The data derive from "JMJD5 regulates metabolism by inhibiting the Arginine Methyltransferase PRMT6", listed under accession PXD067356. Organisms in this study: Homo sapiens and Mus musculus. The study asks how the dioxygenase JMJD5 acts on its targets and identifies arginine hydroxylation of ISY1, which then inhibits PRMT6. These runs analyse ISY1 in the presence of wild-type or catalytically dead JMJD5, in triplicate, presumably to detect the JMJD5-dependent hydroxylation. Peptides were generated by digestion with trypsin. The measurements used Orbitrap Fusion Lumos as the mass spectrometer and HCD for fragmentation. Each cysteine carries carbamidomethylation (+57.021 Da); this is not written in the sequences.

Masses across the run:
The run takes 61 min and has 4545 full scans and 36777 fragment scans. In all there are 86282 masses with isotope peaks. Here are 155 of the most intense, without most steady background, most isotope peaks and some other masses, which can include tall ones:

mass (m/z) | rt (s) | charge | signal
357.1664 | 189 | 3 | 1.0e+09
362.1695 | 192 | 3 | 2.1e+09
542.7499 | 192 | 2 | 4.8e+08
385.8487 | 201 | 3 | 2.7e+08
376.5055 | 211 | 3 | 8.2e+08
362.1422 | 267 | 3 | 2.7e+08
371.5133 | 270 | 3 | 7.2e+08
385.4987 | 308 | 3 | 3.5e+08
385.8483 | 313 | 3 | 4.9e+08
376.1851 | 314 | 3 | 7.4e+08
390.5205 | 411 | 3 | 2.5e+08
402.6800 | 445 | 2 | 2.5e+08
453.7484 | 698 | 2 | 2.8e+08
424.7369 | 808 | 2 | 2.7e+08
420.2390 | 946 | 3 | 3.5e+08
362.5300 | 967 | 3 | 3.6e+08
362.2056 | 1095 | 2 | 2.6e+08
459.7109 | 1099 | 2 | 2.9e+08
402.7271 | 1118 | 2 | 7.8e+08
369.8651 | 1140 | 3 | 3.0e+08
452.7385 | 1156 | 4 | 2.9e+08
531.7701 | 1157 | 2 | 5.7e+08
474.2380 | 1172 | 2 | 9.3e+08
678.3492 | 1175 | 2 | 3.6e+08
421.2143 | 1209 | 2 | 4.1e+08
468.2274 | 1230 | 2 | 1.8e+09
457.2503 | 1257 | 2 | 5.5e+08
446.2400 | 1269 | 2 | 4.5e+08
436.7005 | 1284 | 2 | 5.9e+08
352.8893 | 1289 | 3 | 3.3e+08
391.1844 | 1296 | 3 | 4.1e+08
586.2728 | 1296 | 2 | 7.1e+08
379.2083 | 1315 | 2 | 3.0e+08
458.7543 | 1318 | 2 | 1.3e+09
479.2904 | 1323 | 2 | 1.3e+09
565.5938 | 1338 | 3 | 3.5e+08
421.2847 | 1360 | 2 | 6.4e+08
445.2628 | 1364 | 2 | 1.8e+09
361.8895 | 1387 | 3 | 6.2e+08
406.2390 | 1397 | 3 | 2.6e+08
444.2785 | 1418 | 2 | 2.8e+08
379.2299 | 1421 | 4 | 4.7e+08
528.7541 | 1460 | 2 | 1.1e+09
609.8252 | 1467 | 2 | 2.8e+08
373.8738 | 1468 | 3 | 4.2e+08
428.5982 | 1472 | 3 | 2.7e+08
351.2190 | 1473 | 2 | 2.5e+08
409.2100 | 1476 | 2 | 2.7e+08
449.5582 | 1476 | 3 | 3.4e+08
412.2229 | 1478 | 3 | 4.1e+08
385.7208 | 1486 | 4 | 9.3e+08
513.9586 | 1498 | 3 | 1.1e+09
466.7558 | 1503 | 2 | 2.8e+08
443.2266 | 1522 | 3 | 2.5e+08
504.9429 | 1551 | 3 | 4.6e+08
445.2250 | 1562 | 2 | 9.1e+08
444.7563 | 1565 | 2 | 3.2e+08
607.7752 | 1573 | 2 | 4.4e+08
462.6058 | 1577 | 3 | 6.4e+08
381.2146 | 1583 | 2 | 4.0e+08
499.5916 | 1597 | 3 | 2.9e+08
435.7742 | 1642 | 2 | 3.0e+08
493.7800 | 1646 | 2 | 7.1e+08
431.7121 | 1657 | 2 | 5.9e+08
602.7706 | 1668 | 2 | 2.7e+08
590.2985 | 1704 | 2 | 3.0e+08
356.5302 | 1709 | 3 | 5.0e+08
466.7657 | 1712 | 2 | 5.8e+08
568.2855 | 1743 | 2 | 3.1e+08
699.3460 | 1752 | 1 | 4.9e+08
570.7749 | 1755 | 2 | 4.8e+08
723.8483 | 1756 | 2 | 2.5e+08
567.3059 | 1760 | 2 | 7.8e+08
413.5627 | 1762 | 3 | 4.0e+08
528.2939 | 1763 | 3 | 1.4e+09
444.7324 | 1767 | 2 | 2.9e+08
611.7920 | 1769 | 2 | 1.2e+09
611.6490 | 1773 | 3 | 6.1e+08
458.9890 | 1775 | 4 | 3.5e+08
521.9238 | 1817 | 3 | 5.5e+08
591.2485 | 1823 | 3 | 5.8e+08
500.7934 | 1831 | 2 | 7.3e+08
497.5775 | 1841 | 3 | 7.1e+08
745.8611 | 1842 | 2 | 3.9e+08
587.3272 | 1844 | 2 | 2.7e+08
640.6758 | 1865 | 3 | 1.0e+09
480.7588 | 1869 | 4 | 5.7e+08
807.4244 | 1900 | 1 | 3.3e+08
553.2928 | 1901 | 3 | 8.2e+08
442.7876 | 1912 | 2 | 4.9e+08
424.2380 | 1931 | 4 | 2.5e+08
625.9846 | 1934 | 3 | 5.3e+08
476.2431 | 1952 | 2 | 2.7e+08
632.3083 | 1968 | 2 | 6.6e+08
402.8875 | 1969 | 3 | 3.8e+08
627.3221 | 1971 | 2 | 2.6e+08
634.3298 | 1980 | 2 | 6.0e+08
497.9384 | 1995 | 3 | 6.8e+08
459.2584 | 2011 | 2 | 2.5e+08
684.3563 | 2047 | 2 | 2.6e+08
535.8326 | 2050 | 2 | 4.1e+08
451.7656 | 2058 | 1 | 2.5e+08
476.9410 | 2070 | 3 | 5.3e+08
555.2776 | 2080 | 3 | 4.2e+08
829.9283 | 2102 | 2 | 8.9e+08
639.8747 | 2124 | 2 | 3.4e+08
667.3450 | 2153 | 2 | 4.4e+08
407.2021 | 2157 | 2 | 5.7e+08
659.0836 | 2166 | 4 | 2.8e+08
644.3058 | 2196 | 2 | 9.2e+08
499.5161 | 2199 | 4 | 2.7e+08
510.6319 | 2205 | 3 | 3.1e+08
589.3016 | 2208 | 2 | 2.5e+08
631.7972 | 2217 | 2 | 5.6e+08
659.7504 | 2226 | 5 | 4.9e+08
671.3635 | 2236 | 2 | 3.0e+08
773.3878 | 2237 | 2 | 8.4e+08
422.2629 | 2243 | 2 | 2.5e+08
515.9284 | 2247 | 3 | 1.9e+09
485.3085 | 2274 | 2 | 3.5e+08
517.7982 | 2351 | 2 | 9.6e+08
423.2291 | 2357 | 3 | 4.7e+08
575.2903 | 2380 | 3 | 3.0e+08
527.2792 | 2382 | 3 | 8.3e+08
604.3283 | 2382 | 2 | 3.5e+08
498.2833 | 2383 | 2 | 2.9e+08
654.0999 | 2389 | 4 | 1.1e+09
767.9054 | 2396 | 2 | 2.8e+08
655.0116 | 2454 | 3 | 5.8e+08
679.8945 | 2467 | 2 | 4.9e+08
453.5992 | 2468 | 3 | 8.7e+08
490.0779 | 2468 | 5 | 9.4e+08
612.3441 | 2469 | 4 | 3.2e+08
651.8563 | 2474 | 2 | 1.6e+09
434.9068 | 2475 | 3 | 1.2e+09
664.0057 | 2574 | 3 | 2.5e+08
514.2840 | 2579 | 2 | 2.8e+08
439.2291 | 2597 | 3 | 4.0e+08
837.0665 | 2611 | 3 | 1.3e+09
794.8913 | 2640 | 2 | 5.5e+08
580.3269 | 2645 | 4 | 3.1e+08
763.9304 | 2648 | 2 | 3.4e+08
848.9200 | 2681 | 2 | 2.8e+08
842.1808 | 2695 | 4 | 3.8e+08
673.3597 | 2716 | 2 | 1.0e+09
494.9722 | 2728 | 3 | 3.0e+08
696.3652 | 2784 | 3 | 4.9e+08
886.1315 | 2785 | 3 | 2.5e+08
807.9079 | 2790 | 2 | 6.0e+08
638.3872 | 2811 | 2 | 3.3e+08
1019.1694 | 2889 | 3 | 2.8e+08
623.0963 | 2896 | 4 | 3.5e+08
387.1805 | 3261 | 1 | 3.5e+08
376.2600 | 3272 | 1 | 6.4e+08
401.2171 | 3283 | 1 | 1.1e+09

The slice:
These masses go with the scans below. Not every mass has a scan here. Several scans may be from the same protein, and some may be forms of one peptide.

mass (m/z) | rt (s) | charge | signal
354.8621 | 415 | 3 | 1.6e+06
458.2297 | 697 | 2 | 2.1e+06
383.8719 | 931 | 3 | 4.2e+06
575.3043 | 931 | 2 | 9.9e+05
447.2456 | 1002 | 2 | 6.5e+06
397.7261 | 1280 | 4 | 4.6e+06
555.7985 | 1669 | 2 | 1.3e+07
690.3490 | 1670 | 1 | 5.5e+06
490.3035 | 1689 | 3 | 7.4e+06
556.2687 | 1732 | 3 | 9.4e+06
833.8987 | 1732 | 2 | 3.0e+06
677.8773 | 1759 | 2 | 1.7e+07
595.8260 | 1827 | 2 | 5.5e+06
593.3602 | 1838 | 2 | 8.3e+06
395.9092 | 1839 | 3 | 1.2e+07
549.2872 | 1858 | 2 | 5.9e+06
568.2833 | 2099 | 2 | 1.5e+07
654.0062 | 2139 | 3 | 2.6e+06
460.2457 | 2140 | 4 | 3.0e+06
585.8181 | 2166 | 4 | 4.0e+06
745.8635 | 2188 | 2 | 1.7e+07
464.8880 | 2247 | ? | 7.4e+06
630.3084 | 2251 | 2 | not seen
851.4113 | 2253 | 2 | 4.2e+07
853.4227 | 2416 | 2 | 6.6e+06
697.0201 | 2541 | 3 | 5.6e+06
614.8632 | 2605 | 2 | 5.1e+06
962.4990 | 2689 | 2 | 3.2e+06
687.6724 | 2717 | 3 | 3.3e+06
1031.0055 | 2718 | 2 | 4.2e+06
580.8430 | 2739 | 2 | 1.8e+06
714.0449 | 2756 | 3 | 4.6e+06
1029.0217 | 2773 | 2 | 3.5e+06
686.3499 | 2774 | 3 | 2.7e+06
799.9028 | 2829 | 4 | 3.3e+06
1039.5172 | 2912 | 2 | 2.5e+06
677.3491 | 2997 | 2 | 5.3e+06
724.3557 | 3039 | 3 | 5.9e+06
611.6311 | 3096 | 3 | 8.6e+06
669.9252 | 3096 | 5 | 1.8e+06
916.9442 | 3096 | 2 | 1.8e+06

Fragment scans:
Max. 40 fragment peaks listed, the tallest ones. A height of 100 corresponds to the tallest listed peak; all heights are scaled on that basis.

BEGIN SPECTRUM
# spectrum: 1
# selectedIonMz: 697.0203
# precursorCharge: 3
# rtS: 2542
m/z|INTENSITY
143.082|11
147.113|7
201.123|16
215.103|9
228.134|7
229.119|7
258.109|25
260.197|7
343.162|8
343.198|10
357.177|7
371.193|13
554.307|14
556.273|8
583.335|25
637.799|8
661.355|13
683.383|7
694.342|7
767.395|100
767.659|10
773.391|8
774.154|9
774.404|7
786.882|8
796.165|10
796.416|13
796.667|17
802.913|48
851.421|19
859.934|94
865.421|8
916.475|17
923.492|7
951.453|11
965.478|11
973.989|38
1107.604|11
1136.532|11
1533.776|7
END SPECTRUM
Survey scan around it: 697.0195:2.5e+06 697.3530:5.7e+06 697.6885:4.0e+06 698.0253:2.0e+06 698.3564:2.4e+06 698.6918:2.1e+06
Top hit: [Carbamyl]-VDINAPDVDVRGPDWHLK
Confidence: 85%
Source protein: Neuroblast differentiation-associated protein AHNAK (AHNAK, Q09666)
Labelled peaks:
mz,ion
143.082,b1
147.113,y1
201.123,int. DI-CO
215.103,int. DV
228.134,int. IN
229.119,int. DI
258.109,b2
260.197,y2
343.162,int. DIN
343.198,a3
371.193,b3
554.307,y9^2
556.273,b5
583.335,y4
661.355,y11^2
767.395,y13^2
802.913,y14^2
851.421,y15-NH3^2
859.934,y15^2
916.475,y16^2
965.478,y17-NH3^2
973.989,y17^2
1107.604,y9
1533.776,y13

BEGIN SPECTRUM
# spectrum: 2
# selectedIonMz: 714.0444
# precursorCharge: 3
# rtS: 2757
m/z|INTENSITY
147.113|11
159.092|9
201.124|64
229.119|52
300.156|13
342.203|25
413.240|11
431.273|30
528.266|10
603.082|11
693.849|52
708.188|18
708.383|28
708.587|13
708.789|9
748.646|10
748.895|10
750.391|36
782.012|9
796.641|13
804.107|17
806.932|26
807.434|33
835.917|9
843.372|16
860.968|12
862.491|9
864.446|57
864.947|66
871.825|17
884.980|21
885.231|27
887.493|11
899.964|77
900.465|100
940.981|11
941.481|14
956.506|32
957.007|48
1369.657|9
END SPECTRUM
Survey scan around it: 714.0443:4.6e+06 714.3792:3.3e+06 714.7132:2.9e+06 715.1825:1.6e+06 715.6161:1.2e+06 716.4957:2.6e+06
Top hit: DLLADLIGCQRLPEDQRK
Confidence: 90%
Source protein: Serine/threonine-protein kinase PRP4 homolog (PRP4K, Q13523)
Labelled peaks:
mz,ion
147.113,y1
201.124,a2
229.119,b2
300.156,int. LAD
342.203,b3
413.240,b4
431.273,y3
528.266,b5
693.849,y11^2
750.391,y12^2
806.932,y13^2
807.434,y13^2 isotope
864.446,y14^2
864.947,y14^2 isotope
899.964,y15^2
900.465,y15^2 isotope
956.506,y16^2
957.007,y16^2 isotope
1369.657,y11-NH3

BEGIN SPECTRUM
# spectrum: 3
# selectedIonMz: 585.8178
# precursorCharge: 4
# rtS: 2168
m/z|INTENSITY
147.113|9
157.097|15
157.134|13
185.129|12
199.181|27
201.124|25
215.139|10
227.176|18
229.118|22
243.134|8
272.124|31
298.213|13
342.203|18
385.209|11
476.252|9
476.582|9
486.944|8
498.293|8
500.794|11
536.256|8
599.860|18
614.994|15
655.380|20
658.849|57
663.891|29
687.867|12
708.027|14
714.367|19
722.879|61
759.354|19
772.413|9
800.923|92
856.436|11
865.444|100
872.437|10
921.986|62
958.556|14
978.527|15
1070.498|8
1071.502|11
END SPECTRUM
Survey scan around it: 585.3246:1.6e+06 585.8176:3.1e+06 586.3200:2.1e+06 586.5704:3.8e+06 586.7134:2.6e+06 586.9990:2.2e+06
Top hit: GVDLLLEGVQGESSPTRREAVK
Confidence: 90%
Source protein: Ribosomal protein S6 kinase delta-1 (RPS6KC1, Q96S38)
Labelled peaks:
mz,ion
147.113,y1
157.097,b2
199.181,int. LL-CO
201.124,int. DL-CO
215.139,int. LE-CO
227.176,int. LL
229.118,int. DL
243.134,int. LE
272.124,b3
342.203,int. DLL
385.209,b4
498.293,b5
614.994,y17^3
658.849,y12^2
714.367,y13-NH3^2
722.879,y13^2
772.413,y14^2
800.923,y15^2
856.436,y16-H2O^2
865.444,y16^2
921.986,y17^2
978.527,y18^2

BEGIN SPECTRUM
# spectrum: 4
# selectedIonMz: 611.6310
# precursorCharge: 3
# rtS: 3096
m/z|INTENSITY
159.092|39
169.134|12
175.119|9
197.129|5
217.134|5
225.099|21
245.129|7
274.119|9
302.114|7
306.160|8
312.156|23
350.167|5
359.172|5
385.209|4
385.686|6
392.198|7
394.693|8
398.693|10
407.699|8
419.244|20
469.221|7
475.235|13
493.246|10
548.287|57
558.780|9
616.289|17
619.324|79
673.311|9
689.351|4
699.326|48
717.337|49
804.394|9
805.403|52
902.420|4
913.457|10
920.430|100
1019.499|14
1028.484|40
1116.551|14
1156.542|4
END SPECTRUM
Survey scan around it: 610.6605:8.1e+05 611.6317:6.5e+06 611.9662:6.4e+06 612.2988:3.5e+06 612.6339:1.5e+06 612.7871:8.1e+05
Top hit: SHPFFTPVDWAELMR
Confidence: 99%
Source protein: Ribosomal protein S6 kinase delta-1 (RPS6KC1, Q96S38)
Labelled peaks:
mz,ion
159.092,W immonium
169.134,int. PV-CO
175.119,y1
197.129,int. PV
217.134,int. PF-CO
225.099,b2
245.129,int. PF
274.119,int. DW-CO
302.114,int. DW
306.160,y2
312.156,int. PVD
350.167,b6-H2O^2
359.172,b6^2
392.198,int. PFF
394.693,y6-NH3^2
398.693,b7-H2O^2
407.699,b7^2
419.244,y3
469.221,b4
493.246,int. PFFT
548.287,y4
558.780,y9^2
616.289,b5
619.324,y5
699.326,b6-H2O
717.337,b6
805.403,y6
902.420,y7-H2O
913.457,b8
920.430,y7
1019.499,y8
1028.484,b9
1116.551,y9

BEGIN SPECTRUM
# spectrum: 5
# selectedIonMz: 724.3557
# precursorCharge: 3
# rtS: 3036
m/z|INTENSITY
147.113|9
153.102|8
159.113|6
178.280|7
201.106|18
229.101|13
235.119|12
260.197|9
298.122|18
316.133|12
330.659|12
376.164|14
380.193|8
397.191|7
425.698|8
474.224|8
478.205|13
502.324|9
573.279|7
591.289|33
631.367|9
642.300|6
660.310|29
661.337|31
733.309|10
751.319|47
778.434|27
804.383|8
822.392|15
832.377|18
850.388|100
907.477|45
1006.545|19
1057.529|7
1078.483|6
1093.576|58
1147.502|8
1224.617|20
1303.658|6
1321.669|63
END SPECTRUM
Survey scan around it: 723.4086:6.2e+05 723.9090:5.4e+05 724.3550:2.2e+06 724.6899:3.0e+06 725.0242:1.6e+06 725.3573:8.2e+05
Top hit: HPNEICVPMSVEFEELLK
Confidence: 99%
Source protein: Splicing factor 3A subunit 3 (SF3A3, Q12874)
Labelled peaks:
mz,ion
147.113,y1
201.106,int. PM-CO
229.101,int. PM
235.119,b2
260.197,y2
298.122,int. PMS-H2O
316.133,int. PMS
376.164,b6^2
425.698,b7^2
474.224,b8^2
478.205,b4
502.324,y4
573.279,b5-H2O
591.289,b5
631.367,y5
661.337,y11^2
733.309,b6-H2O
751.319,b6
778.434,y6
822.392,a7
832.377,b7-H2O
850.388,b7
907.477,y7
1006.545,y8
1078.483,b9
1093.576,y9
1147.502,b10-H2O
1224.617,y10
1303.658,y11-H2O
1321.669,y11

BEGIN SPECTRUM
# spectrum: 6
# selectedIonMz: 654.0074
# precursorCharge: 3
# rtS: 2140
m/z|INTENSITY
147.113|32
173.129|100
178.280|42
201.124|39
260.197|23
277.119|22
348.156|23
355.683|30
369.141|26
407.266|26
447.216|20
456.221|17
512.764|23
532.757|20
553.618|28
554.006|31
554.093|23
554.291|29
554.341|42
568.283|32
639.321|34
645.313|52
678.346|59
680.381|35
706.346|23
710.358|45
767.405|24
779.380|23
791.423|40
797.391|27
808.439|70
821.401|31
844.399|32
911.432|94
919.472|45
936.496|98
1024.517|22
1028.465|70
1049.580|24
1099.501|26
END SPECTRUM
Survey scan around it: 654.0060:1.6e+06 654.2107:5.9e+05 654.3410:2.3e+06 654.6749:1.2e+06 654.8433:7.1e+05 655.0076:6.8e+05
Top hit: QRGPEAASNIQQCLFLK
Confidence: 98%
Source protein: E3 ubiquitin-protein ligase TRIM32 (TRIM32, Q13049)
Labelled peaks:
mz,ion
147.113,y1
260.197,y2
355.683,b7^2
407.266,y3
447.216,b9-H2O^2
456.221,b9^2
512.764,b10^2
568.283,b5
639.321,b6
680.381,y5
710.358,b7
779.380,b8-H2O
797.391,b8
808.439,y6
911.432,b9
919.472,y7-NH3
936.496,y7
1024.517,b10
1049.580,y8

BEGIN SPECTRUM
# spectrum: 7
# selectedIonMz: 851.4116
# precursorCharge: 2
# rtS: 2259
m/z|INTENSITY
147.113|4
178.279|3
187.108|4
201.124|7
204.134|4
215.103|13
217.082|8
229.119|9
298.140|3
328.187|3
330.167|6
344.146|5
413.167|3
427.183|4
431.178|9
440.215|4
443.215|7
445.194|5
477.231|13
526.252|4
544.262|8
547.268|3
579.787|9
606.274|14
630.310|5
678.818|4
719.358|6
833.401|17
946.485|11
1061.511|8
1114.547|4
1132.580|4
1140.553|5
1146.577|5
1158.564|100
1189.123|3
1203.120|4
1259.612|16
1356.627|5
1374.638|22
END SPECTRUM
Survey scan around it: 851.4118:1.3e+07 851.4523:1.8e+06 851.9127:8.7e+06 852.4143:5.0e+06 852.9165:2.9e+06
Top hit: VDIDTPDINIEGSEGK
Confidence: 99%
Source protein: Neuroblast differentiation-associated protein AHNAK (AHNAK, Q09666)
Labelled peaks:
mz,ion
147.113,y1
187.108,a2
201.124,int. DI-CO
204.134,y2
215.103,b2
217.082,int. DT
229.119,int. DI
328.187,b3
330.167,int. IDT
344.146,int. DID
440.215,int. PDIN
443.215,b4
445.194,int. DIDT
477.231,y5
526.252,b5-H2O
544.262,b5
579.787,y11^2
606.274,y6
630.310,y12^2
678.818,y13-H2O^2
719.358,y7
833.401,y8
946.485,y9
1061.511,y10
1140.553,y11-H2O
1158.564,y11
1259.612,y12
1356.627,y13-H2O
1374.638,y13

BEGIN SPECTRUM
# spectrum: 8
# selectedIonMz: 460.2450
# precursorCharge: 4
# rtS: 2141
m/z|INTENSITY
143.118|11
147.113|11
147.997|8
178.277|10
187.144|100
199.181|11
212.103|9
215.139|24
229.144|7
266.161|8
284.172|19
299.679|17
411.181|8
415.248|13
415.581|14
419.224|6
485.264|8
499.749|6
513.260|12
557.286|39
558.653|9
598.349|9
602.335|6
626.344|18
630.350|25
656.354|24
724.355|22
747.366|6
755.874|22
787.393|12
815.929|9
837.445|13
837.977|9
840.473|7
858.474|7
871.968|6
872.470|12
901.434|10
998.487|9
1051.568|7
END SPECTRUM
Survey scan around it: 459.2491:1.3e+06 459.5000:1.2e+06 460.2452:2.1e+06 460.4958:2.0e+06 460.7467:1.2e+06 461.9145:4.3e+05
Top hit: TIIPRCVPNMVCLHK
Confidence: 99%
Source protein: Ribosomal protein S6 kinase delta-1 (RPS6KC1, Q96S38)
Labelled peaks:
mz,ion
147.113,y1
187.144,a2
212.103,int. PN
215.139,b2
266.161,y2-H2O
284.172,y2
411.181,int. CLH
499.749,y8^2
513.260,int. PRCV
557.286,y4
656.354,y5
724.355,int. PRCVPN
747.366,y12-NH3^2
755.874,y12^2
787.393,y6
840.473,b7
901.434,y7
998.487,y8
1051.568,b9

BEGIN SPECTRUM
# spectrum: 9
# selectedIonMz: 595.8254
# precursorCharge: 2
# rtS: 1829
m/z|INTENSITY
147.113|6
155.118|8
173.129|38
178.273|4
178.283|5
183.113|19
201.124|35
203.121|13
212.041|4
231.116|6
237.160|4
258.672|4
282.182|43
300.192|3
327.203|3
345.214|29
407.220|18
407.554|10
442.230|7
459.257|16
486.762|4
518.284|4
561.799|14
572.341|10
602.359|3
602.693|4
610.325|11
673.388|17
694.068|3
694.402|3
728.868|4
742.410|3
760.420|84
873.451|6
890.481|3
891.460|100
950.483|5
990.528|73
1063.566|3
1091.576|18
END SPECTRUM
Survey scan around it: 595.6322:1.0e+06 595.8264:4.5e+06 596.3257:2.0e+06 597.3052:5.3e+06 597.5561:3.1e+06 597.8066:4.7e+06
Top hit: VTVMSTINPTK
Confidence: 99%
Source protein: Serine/threonine-protein kinase PRP4 homolog (PRP4K, Q13523)
Labelled peaks:
mz,ion
147.113,y1
173.129,a2
183.113,b2-H2O
201.124,b2
203.121,int. VM-CO
231.116,int. VM
282.182,b3-H2O
300.192,b3
327.203,y3-H2O
345.214,y3
442.230,y4-NH3
459.257,y4
486.762,y9-H2O^2
572.341,y5
673.388,y6
742.410,y7-H2O
760.420,y7
873.451,y8-H2O
891.460,y8
990.528,y9
1091.576,y10

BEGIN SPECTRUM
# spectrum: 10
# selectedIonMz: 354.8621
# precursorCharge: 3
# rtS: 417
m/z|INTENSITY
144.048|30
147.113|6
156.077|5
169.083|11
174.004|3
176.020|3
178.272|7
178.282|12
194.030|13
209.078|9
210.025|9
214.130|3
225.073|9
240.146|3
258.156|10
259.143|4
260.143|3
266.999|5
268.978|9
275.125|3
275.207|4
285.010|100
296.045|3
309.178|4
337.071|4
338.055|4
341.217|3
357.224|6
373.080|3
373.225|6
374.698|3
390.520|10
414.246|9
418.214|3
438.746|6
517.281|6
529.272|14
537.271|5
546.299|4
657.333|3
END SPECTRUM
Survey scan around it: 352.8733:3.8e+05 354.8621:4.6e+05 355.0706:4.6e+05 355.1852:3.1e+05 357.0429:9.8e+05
Top hit: RTVGDQMKK
Confidence: 99%
Source protein: Pre-mRNA-processing factor 6 (PRPF6, O94906)
Labelled peaks:
mz,ion
147.113,y1
240.146,b2-H2O
258.156,b2
259.143,y4-NH3^2
275.207,y2
357.224,b3
414.246,b4
517.281,y4-NH3
529.272,b5
657.333,b6

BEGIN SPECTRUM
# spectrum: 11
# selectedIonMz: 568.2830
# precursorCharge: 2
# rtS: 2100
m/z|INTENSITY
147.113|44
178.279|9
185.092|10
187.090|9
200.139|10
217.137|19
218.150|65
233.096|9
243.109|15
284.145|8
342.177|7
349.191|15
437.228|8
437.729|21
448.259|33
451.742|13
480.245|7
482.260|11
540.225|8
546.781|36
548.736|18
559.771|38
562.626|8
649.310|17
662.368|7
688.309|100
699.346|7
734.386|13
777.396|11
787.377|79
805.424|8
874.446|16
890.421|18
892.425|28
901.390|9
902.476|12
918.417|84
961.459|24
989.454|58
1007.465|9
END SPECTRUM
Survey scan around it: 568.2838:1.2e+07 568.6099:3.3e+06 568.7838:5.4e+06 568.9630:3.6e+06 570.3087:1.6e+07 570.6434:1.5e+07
Top hit: [Carbamyl]-ERLMDVMAK
Confidence: 35%
Source protein: Splicing factor 3A subunit 3 (SF3A3, Q12874), if the peptide is right
Labelled peaks:
mz,ion
147.113,y1
200.139,y2-H2O
218.150,y2
349.191,y3
448.259,y4
482.260,y8^2
559.771,parent-NH3^2
688.309,b5
787.377,b6
890.421,a7
901.390,b7-NH3
918.417,b7
961.459,a8
989.454,b8

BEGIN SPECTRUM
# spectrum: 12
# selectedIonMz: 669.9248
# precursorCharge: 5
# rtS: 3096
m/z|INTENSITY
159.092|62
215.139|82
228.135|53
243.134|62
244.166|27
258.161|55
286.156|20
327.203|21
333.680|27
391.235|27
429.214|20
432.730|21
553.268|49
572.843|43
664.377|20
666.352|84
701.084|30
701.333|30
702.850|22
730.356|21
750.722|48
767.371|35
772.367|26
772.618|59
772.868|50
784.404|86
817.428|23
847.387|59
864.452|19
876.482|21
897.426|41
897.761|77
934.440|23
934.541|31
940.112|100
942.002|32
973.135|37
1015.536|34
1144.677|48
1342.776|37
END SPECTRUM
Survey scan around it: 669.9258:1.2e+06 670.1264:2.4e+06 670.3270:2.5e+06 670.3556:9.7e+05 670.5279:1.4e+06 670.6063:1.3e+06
Top hit: LEWVQDNIRAAQDLCEEALRHYEDFPK
Confidence: 90%
Source protein: Pre-mRNA-processing factor 6 (PRPF6, O94906)
Labelled peaks:
mz,ion
159.092,W immonium
215.139,a2
243.134,b2
244.166,y2
391.235,y3
429.214,b3
702.850,y11^2
767.371,y12^2
847.387,y13^2
897.426,y22^3
897.761,y22^3 isotope
940.112,y23^3
973.135,y24^3

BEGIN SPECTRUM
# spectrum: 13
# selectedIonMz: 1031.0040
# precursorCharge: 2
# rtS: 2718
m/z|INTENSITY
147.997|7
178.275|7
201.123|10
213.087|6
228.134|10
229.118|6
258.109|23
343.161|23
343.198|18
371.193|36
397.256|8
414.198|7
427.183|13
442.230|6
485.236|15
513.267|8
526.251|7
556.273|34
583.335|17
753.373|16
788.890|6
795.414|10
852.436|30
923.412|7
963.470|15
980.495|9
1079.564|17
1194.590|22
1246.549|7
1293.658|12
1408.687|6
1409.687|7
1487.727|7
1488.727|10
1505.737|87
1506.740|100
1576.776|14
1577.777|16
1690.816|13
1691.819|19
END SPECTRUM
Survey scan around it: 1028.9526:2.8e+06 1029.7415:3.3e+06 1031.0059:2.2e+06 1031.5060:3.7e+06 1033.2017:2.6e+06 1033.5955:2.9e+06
Top hit: [Carbamyl]-VDINAPDVDVQGPDWHLK
Confidence: 90%
Source protein: Neuroblast differentiation-associated protein AHNAK (AHNAK, Q09666)
Labelled peaks:
mz,ion
201.123,int. DI-CO
213.087,int. PD
228.134,int. IN
229.118,int. DI
258.109,b2
343.161,int. DIN
343.198,a3
371.193,b3
397.256,y3
414.198,int. DINA
427.183,int. PDVD
442.230,int. VDVQ
485.236,b4
526.251,int. PDVDV
556.273,b5
583.335,y4
753.373,y13^2
788.890,y14^2
795.414,y6
852.436,y7
963.470,y8-NH3
980.495,y8
1079.564,y9
1194.590,y10
1293.658,y11
1408.687,y12
1409.687,y12 isotope
1487.727,y13-H2O
1488.727,y13-H2O isotope
1505.737,y13
1506.740,y13 isotope
1576.776,y14
1577.777,y14 isotope
1690.816,y15
1691.819,y15 isotope

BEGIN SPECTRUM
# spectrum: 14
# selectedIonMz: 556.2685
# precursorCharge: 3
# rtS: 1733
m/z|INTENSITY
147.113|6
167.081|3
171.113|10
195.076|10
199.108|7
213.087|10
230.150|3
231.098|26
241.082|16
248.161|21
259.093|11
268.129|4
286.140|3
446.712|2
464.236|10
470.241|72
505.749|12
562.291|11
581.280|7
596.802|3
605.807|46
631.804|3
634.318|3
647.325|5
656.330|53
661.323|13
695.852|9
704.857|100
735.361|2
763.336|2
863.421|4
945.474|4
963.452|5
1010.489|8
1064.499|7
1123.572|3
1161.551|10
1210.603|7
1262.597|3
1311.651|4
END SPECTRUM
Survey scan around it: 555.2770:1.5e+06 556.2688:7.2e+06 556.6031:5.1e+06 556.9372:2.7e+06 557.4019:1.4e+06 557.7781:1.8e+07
Top hit: EEPTSLFQRDSETK
Confidence: 99%
Source protein: Ribosomal protein S6 kinase delta-1 (RPS6KC1, Q96S38)
Labelled peaks:
mz,ion
147.113,y1
171.113,int. PT-CO
199.108,int. PT
230.150,y2-H2O
231.098,a2
241.082,b2-H2O
248.161,y2
259.093,b2
268.129,int. PTS-H2O
286.140,int. PTS
464.236,y4
470.241,y12^3
505.749,y8^2
562.291,y9^2
596.802,y10-H2O^2
605.807,y10^2
647.325,y11-H2O^2
656.330,y11^2
695.852,y12-H2O^2
704.857,y12^2
735.361,y6
863.421,y7
1010.489,y8
1123.572,y9
1210.603,y10
1311.651,y11

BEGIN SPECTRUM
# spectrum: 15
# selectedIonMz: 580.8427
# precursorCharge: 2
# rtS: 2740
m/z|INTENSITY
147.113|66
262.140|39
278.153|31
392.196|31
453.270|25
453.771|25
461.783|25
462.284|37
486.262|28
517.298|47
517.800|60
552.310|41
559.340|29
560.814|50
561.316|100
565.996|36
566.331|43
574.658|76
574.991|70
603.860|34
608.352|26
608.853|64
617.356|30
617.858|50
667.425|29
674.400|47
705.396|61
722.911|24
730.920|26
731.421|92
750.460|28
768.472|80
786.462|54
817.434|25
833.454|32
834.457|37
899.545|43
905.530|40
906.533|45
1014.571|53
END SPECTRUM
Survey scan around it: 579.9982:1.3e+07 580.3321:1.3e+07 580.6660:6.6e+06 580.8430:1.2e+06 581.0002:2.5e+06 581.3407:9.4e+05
Top hit: [Carbamyl]-AFRVLGVIDK
Confidence: 30%
Source protein: Ribosomal protein S6 kinase delta-1 (RPS6KC1, Q96S38), if the peptide is right
Labelled peaks:
mz,ion
147.113,y1
262.140,y2
786.462,b7
899.545,b8
1014.571,b9

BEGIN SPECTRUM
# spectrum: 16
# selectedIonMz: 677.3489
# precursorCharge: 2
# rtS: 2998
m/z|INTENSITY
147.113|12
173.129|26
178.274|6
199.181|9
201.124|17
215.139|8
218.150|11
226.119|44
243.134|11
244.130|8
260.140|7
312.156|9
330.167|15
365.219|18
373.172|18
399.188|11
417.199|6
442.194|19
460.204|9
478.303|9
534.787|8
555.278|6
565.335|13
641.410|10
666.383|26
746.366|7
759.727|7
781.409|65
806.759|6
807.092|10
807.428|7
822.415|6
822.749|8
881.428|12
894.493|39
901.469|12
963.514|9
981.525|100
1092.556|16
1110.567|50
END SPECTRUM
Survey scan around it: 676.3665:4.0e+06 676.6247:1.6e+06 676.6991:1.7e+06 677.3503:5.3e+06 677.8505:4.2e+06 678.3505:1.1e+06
Top hit: [Carbamyl]-SLESLDTSLFAK
Confidence: 90%
Source protein: Splicing factor 3A subunit 3 (SF3A3, Q12874)
Labelled peaks:
mz,ion
147.113,y1
201.124,y2-NH3
215.139,int. LE-CO
218.150,y2
226.119,b2-H2O
243.134,int. LE
244.130,b2
312.156,int. LES-H2O
330.167,int. LES
365.219,y3
373.172,b3
417.199,int. SLDT
442.194,b4-H2O
460.204,b4
478.303,y4
555.278,b5-H2O
565.335,y5
666.383,y6
781.409,y7
894.493,y8
963.514,y9-H2O
981.525,y9
1092.556,y10-H2O
1110.567,y10

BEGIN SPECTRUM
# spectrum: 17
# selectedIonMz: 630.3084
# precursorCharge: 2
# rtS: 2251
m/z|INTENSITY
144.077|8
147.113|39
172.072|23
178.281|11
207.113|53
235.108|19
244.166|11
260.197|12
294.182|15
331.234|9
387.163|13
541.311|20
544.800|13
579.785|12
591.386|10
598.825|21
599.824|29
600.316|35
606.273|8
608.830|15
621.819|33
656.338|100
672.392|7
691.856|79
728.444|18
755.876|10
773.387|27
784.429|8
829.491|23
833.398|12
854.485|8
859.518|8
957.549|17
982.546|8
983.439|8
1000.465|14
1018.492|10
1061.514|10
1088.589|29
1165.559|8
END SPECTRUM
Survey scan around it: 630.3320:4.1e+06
Against scan 7, this peptide measures about 442.21 Da lighter. Recurring here: that scan's y1, y6, y8, y10 and y11^2.
Top hit: TPDINIEGSEGK
Confidence: 75%
Source protein: Neuroblast differentiation-associated protein AHNAK (AHNAK, Q09666), if the peptide is right
Labelled peaks:
mz,ion
147.113,y1
579.785,y11^2
606.273,y6
833.398,y8
1061.514,y10

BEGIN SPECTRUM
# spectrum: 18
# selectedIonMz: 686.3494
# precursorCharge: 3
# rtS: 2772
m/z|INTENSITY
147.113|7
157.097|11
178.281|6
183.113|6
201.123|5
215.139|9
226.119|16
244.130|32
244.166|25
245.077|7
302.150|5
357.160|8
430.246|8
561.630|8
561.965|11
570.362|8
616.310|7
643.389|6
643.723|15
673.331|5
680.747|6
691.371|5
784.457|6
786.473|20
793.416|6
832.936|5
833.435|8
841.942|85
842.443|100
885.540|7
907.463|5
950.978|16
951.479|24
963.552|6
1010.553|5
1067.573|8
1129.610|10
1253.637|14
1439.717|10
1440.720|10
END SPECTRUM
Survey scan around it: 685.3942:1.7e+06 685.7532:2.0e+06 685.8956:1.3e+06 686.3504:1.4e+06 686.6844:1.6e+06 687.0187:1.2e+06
Top hit: [Carbamyl]-ISMPGFKGEGPEVDVNLPK
Confidence: 85%
Source protein: Neuroblast differentiation-associated protein AHNAK (AHNAK, Q09666)
Labelled peaks:
mz,ion
147.113,y1
157.097,b1
226.119,b2-H2O
244.130,b2
244.166,y2
302.150,int. PGF
357.160,b3-H2O
430.246,int. PGFK
561.630,y16^3
561.965,y16^3 isotope
570.362,y5
616.310,int. PGFKGE
691.371,y13^2
784.457,y7
793.416,y15^2
832.936,y16-H2O^2
833.435,y16-NH3^2
841.942,y16^2
842.443,y16^2 isotope
907.463,y17^2
950.978,y18^2
951.479,y18^2 isotope
1010.553,y9
1067.573,y10
1253.637,y12

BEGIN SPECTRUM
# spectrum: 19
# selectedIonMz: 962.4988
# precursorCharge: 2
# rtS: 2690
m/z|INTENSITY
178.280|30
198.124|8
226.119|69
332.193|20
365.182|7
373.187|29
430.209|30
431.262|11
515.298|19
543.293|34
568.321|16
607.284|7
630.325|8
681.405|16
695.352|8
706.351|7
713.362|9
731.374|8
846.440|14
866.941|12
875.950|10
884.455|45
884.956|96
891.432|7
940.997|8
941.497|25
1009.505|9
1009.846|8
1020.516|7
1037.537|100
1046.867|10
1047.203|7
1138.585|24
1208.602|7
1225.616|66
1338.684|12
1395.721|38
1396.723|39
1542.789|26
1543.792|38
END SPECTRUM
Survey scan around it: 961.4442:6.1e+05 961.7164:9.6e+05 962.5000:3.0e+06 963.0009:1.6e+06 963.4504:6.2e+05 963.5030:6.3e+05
Top hit: [Carbamyl]-LPQFGISTPGSDLHVNAK
Confidence: 75%
Source protein: Neuroblast differentiation-associated protein AHNAK (AHNAK, Q09666), if the peptide is right
Labelled peaks:
mz,ion
198.124,int. PQ-CO
226.119,int. PQ
332.193,y3
365.182,b3-NH3
373.187,int. PQF
430.209,int. PQFG
431.262,y4
543.293,int. PQFGI
568.321,y5
607.284,int. PGSDLH
630.325,int. PQFGIS
681.405,y6
884.455,y17^2
1020.516,y10-NH3
1037.537,y10
1138.585,y11
1225.616,y12
1395.721,y14
1396.723,y14 isotope
1542.789,y15
1543.792,y15 isotope

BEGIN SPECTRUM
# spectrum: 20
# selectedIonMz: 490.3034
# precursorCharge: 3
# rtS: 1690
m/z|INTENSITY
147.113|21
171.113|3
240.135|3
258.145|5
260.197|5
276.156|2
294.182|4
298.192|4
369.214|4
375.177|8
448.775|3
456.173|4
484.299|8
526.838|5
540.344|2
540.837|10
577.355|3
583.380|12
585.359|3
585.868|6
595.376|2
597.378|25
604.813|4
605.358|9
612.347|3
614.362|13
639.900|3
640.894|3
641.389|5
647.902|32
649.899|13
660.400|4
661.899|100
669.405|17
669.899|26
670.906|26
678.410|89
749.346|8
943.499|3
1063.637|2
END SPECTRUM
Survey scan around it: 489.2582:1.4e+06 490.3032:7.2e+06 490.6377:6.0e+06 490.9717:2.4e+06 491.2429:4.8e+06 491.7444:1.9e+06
Top hit: IGQLTRARAILEK
Confidence: 99%
Source protein: Pre-mRNA-processing factor 6 (PRPF6, O94906)
Labelled peaks:
mz,ion
147.113,y1
171.113,b2
258.145,y2-H2O
276.156,y2
448.775,b8^2
540.837,b10^2
577.355,y10-NH3^2
585.868,y10^2
597.378,b11^2
640.894,y11-H2O^2
641.389,y11-NH3^2
649.899,y11^2
661.899,b12^2
669.405,b6
669.899,y12-NH3^2
678.410,y12^2
1063.637,b10-NH3

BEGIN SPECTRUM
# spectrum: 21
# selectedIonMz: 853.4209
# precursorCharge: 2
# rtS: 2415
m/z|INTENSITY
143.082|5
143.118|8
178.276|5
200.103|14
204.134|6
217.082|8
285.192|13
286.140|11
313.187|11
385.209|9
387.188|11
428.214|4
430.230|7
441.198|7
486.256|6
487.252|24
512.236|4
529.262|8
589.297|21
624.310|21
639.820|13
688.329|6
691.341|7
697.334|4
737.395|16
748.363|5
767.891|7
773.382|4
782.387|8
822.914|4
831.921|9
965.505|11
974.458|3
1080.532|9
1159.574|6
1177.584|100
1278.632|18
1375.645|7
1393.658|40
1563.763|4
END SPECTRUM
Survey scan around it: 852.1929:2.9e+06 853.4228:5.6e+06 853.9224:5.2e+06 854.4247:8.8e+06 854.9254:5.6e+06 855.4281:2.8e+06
Top hit: [Carbamyl]-VGIDTPDIDIHGPEGK
Confidence: 85%
Source protein: Neuroblast differentiation-associated protein AHNAK (AHNAK, Q09666)
Labelled peaks:
mz,ion
143.082,b1
200.103,b2
204.134,y2
217.082,int. DT
285.192,a3
286.140,int. GID
313.187,b3
387.188,int. GIDT
428.214,b4
430.230,y4
441.198,int. PDID
487.252,y5
529.262,b5
589.297,y11^2
624.310,y6
639.820,y12^2
688.329,y13-H2O^2
691.341,int. PDIDIH
697.334,y13^2
737.395,y7
773.382,y15-H2O^2
782.387,y15^2
965.505,y9
1080.532,y10
1159.574,y11-H2O
1177.584,y11
1278.632,y12
1375.645,y13-H2O
1393.658,y13
1563.763,y15

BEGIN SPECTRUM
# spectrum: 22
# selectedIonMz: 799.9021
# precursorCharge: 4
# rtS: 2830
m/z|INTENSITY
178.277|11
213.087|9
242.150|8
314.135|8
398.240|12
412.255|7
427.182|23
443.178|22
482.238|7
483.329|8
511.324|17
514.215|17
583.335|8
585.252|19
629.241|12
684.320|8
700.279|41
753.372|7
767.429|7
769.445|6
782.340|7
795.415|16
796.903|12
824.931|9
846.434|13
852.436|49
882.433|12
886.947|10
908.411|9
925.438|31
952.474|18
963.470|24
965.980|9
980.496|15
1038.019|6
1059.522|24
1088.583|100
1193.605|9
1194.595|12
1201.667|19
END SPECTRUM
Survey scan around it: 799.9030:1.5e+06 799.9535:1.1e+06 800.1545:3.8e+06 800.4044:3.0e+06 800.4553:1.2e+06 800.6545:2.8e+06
Top hit: unknown

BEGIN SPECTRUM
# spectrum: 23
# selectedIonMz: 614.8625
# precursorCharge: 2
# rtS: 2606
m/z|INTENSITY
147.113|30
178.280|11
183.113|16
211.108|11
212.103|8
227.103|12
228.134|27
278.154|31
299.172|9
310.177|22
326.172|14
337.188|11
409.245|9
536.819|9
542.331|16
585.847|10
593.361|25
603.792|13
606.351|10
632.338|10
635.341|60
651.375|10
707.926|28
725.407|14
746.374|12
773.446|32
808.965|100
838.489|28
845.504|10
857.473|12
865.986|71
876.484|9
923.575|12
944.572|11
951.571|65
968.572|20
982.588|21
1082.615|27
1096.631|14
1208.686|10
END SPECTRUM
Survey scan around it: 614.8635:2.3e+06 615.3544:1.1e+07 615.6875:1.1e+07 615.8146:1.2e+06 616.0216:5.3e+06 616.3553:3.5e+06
Top hit: [Carbamyl]-LQVARNLIMK
Confidence: 90%
Source protein: Pre-mRNA-processing factor 6 (PRPF6, O94906)
Labelled peaks:
mz,ion
147.113,y1
278.154,y2
299.172,int. QVA
536.819,y9^2
606.351,parent-NH3^2
725.407,b6
838.489,b7
845.504,y7
923.575,a8
944.572,y8
951.571,b8
1082.615,b9

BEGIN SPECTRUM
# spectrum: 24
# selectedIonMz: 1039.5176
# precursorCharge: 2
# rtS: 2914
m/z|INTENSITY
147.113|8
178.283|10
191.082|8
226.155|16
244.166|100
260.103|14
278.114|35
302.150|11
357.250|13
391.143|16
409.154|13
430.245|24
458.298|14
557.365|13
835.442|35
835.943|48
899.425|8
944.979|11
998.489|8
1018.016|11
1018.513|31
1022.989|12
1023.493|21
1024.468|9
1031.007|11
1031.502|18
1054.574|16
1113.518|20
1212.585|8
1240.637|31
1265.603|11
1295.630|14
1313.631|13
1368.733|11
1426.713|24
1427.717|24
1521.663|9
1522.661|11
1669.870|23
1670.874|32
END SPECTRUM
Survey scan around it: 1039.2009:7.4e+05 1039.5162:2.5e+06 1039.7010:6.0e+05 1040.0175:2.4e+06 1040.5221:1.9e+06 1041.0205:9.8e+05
Top hit: [Carbamyl]-FSMPGFKGEGPEVDVTLPK
Confidence: 90%
Source protein: Neuroblast differentiation-associated protein AHNAK (AHNAK, Q09666)
Labelled peaks:
mz,ion
147.113,y1
191.082,b1
226.155,y2-H2O
244.166,y2
260.103,b2-H2O
278.114,b2
302.150,int. PGF
357.250,y3
391.143,b3-H2O
409.154,b3
430.245,int. PGFK
458.298,y4
557.365,y5
835.442,y16^2
835.943,y16^2 isotope
1031.007,parent-NH3^2
1031.502,parent-NH3^2 isotope
1054.574,y10
1240.637,y12
1368.733,y13
1521.663,b14
1522.661,b14 isotope
1669.870,y16
1670.874,y16 isotope

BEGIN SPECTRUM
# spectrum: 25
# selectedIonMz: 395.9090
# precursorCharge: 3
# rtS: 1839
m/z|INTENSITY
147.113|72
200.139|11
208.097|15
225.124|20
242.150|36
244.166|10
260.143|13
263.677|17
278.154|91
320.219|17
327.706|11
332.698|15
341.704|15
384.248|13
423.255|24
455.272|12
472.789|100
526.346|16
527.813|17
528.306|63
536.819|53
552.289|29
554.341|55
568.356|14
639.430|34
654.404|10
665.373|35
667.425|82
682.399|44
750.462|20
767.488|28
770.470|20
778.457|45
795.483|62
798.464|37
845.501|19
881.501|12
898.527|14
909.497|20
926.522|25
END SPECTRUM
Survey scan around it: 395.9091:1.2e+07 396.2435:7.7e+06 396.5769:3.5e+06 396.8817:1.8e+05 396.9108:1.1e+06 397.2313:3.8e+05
Against scan 23, this peptide measures about 43.01 Da lighter. Recurring here: that scan's y1, y2, y7 and y9^2. Shifted by that mass: scan 23's b6 to 682.399, b7 to 795.483.
Top hit: LQVARNLIMK
Confidence: 99%
Source protein: Pre-mRNA-processing factor 6 (PRPF6, O94906)
Labelled peaks:
mz,ion
147.113,y1
225.124,b2-NH3
242.150,b2
260.143,y2-H2O
278.154,y2
332.698,b6-H2O^2
341.704,b6^2
423.255,y7^2
455.272,int. QVAR
472.789,y8^2
528.306,y9-NH3^2
536.819,y9^2
568.356,b5
654.404,a6
665.373,b6-NH3
682.399,b6
767.488,a7
778.457,b7-NH3
795.483,b7
845.501,y7

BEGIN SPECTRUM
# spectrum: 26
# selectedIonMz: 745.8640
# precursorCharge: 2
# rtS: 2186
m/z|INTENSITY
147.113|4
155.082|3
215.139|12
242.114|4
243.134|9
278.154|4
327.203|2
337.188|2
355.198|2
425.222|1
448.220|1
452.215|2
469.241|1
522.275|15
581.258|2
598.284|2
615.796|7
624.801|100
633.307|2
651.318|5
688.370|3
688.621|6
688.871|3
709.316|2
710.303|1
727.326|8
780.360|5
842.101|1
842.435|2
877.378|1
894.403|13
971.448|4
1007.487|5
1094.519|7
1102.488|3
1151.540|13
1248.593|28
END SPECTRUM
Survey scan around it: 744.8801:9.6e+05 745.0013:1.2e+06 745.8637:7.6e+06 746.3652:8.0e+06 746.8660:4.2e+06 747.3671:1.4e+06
Top hit: IEPGSLNEEPFMK
Confidence: 99%
Source protein: Ribosomal protein S6 kinase delta-1 (RPS6KC1, Q96S38)
Labelled peaks:
mz,ion
147.113,y1
155.082,int. PG
215.139,a2
242.114,int. PGS
243.134,b2
278.154,y2
355.198,int. PGSL
425.222,y3
469.241,int. PGSLN
522.275,y4
598.284,int. PGSLNE
615.796,y11-H2O^2
624.801,y11^2
633.307,y5-H2O
651.318,y5
780.360,y6
877.378,y7-NH3
894.403,y7
1007.487,y8
1094.519,y9
1151.540,y10
1248.593,y11

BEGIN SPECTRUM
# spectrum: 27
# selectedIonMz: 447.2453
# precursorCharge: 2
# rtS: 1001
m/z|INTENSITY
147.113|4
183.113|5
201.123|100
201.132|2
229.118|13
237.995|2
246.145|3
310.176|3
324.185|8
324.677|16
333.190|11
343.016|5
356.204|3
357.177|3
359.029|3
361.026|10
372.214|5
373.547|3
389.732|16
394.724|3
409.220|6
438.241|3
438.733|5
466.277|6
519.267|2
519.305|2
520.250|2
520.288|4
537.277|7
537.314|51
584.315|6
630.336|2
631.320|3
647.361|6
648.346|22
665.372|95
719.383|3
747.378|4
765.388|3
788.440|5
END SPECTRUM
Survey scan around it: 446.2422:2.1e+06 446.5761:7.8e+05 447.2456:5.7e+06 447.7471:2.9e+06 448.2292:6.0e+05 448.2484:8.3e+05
Top hit: DLQARYK
Confidence: 99%
Source protein: E3 ubiquitin-protein ligase TRIM32 (TRIM32, Q13049)
Labelled peaks:
mz,ion
147.113,y1
201.123,a2
229.118,b2
310.176,y2
324.677,y5-NH3^2
333.190,y5^2
356.204,int. QAR
357.177,b3
389.732,y6^2
438.241,parent-H2O^2
438.733,parent-NH3^2
466.277,y3
519.267,int. QARY
519.305,y4-H2O
520.288,y4-NH3
537.314,y4
584.315,b5
648.346,y5-NH3
665.372,y5
719.383,a6
747.378,b6

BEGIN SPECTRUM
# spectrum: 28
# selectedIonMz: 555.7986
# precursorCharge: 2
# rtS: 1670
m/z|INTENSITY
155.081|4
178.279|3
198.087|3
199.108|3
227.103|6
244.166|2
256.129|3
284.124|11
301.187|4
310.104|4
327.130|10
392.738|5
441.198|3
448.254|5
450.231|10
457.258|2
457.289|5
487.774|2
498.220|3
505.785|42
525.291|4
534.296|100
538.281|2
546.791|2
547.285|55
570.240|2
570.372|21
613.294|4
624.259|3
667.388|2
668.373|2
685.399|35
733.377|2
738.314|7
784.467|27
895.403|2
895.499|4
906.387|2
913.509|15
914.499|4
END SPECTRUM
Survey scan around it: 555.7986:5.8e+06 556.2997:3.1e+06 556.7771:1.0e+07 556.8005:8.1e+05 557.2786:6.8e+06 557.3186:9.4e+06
Top hit: [Carbamyl]-GPEVDLKGPR
Confidence: 70%
Source protein: Neuroblast differentiation-associated protein AHNAK (AHNAK, Q09666), if the peptide is right
Labelled peaks:
mz,ion
155.081,int. GP
198.087,b2
199.108,int. PE-CO
227.103,int. PE
327.130,b3
392.738,y7^2
441.198,int. PEVD
448.254,y8-H2O^2
457.258,y8^2
457.289,y4
505.785,y9^2
546.791,parent-H2O^2
547.285,parent-NH3^2
570.372,y5
667.388,y6-H2O
668.373,y6-NH3
685.399,y6
784.467,y7
895.499,y8-H2O
913.509,y8

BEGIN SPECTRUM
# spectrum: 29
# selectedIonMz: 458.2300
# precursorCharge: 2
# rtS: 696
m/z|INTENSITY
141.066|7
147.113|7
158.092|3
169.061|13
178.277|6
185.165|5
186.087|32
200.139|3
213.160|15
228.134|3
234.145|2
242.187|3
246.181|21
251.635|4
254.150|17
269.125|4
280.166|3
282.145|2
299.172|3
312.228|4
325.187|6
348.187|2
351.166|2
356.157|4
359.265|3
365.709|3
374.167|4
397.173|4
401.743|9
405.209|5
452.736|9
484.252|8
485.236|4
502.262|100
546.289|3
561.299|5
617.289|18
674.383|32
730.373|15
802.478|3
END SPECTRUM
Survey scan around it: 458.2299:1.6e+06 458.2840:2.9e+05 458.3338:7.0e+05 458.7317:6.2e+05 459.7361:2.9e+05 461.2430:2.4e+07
Top hit: ANLDPGNSK
Confidence: 99%
Source protein: Protein FAM83B (FAM83B, Q5T0W9)
Labelled peaks:
mz,ion
147.113,y1
158.092,a2
169.061,b2-NH3
186.087,b2
200.139,int. NL-CO
228.134,int. NL
234.145,y2
251.635,y5^2
269.125,int. PGN
282.145,b3-NH3
299.172,b3
348.187,y3
356.157,int. PGNS
397.173,b4-NH3
405.209,y4
484.252,y5-H2O
485.236,y5-NH3
502.262,y5
617.289,y6
730.373,y7

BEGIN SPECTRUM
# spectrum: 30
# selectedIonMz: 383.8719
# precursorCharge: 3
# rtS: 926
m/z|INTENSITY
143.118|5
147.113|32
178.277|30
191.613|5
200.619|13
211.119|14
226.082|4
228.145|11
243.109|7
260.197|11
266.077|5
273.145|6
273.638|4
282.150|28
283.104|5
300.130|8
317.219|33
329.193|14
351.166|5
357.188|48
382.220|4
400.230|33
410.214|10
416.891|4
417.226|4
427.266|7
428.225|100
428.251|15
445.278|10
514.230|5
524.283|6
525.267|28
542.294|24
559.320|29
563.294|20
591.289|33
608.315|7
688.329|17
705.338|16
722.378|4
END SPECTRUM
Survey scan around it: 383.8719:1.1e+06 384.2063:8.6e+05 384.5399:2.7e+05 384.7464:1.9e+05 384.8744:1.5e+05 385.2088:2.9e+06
Top hit: AREAYNQGLK
Confidence: 99%
Source protein: Pre-mRNA-processing factor 6 (PRPF6, O94906)
Labelled peaks:
mz,ion
147.113,y1
211.119,b2-NH3
228.145,b2
243.109,int. NQ
260.197,y2
300.130,int. NQG
317.219,y3
329.193,a3
357.188,b3
400.230,a4
410.214,b4-H2O
427.266,y4-H2O
428.225,b4
428.251,y4-NH3
445.278,y4
542.294,y5-NH3
559.320,y5
563.294,a5
591.289,b5
705.338,b6
722.378,y6

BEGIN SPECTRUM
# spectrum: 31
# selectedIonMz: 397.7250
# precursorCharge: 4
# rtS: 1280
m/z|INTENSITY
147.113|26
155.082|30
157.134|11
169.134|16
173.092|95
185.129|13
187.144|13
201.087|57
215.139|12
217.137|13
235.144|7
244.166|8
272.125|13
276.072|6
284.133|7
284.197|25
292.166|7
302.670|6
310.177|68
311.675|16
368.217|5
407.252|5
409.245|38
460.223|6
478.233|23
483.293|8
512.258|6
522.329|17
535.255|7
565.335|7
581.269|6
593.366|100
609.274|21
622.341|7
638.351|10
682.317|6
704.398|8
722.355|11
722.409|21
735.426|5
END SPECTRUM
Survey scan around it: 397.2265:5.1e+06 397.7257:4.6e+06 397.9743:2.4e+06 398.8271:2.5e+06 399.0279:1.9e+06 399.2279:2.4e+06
Top hit: RLHNTIVEINNHK
Confidence: 90%
Source protein: Structural maintenance of chromosomes protein 4 (SMC4, Q9NTJ3)
Labelled peaks:
mz,ion
147.113,y1
302.670,b5-H2O^2
311.675,b5^2
368.217,b6^2
407.252,b3
512.258,y4
622.341,b5
735.426,b6

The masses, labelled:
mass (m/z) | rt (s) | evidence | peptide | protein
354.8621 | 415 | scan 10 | RTVGDQMKK | PRPF6
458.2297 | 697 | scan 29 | ANLDPGNSK | FAM83B
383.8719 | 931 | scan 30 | AREAYNQGLK | PRPF6
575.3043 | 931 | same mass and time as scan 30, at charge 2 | AREAYNQGLK | PRPF6
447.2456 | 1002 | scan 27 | DLQARYK | TRIM32
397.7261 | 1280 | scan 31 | RLHNTIVEINNHK | SMC4
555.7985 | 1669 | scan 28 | [Carbamyl]-GPEVDLKGPR (uncertain) | AHNAK, if the peptide is right
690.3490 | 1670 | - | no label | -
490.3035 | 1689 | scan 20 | IGQLTRARAILEK | PRPF6
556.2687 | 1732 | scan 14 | EEPTSLFQRDSETK | RPS6KC1
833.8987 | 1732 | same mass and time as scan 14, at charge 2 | EEPTSLFQRDSETK | RPS6KC1
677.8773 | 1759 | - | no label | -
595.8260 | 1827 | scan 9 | VTVMSTINPTK | PRP4K
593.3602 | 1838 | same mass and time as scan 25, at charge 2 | LQVARNLIMK | PRPF6
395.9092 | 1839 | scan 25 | LQVARNLIMK | PRPF6
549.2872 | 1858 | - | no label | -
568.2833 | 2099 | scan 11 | [Carbamyl]-ERLMDVMAK (only a guess) | SF3A3, if the peptide is right
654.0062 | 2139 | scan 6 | QRGPEAASNIQQCLFLK | TRIM32
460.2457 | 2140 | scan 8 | TIIPRCVPNMVCLHK | RPS6KC1
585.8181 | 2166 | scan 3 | GVDLLLEGVQGESSPTRREAVK | RPS6KC1
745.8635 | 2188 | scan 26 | IEPGSLNEEPFMK | RPS6KC1
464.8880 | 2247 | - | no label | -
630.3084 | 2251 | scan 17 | TPDINIEGSEGK (uncertain) | AHNAK, if the peptide is right
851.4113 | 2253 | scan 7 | VDIDTPDINIEGSEGK | AHNAK
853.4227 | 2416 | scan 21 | [Carbamyl]-VGIDTPDIDIHGPEGK | AHNAK
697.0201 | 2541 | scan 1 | [Carbamyl]-VDINAPDVDVRGPDWHLK | AHNAK
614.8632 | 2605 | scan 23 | [Carbamyl]-LQVARNLIMK | PRPF6
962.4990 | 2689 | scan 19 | [Carbamyl]-LPQFGISTPGSDLHVNAK (uncertain) | AHNAK, if the peptide is right
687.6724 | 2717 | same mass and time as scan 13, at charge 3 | [Carbamyl]-VDINAPDVDVQGPDWHLK | AHNAK
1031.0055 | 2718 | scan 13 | [Carbamyl]-VDINAPDVDVQGPDWHLK | AHNAK
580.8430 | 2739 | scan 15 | [Carbamyl]-AFRVLGVIDK (only a guess) | RPS6KC1, if the peptide is right
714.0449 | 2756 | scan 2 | DLLADLIGCQRLPEDQRK | PRP4K
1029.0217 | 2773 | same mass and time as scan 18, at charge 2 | [Carbamyl]-ISMPGFKGEGPEVDVNLPK | AHNAK
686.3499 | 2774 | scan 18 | [Carbamyl]-ISMPGFKGEGPEVDVNLPK | AHNAK
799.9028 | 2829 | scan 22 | no label | -
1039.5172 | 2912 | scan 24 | [Carbamyl]-FSMPGFKGEGPEVDVTLPK | AHNAK
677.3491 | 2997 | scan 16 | [Carbamyl]-SLESLDTSLFAK | SF3A3
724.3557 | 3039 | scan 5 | HPNEICVPMSVEFEELLK | SF3A3
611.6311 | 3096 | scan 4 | SHPFFTPVDWAELMR | RPS6KC1
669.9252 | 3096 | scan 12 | LEWVQDNIRAAQDLCEEALRHYEDFPK | PRPF6
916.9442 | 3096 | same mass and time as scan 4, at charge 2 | SHPFFTPVDWAELMR | RPS6KC1

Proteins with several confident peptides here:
- Scans 1, 7, 13, 18, 21 and 24: 6 peptides of Neuroblast differentiation-associated protein AHNAK (AHNAK, Q09666). These scans cover residues 3132-3149, 3158-3176, 3610-3628, 3712-3727, 3914-3931 and 4560-4575 of its 5890 residues. Scans 17, 19 and 28 may belong here too.
- Scans 2 and 9: 2 peptides of Serine/threonine-protein kinase PRP4 homolog (PRP4K, Q13523). These scans cover residues 943-971 of its 1007 residues.
- Scans 3, 4, 8, 14 and 26: 5 peptides of Ribosomal protein S6 kinase delta-1 (RPS6KC1, Q96S38). These scans cover residues 269-290, 378-392, 524-536, 856-869 and 1052-1066 of its 1066 residues. Scan 15 may belong here too.
- Scans 5 and 16: 2 peptides of Splicing factor 3A subunit 3 (SF3A3, Q12874). These scans cover residues 98-115 and 292-303 of its 501 residues. Scan 11 may belong here too.
- Scans 6 and 27: 2 peptides of E3 ubiquitin-protein ligase TRIM32 (TRIM32, Q13049). These scans cover residues 176-182 and 343-359 of its 653 residues.
- Scans 10, 12, 20, 23, 25 and 30: 5 peptides of Pre-mRNA-processing factor 6 (PRPF6, O94906). These scans cover residues 54-62, 325-334, 684-710, 728-737 and 756-768 of its 941 residues.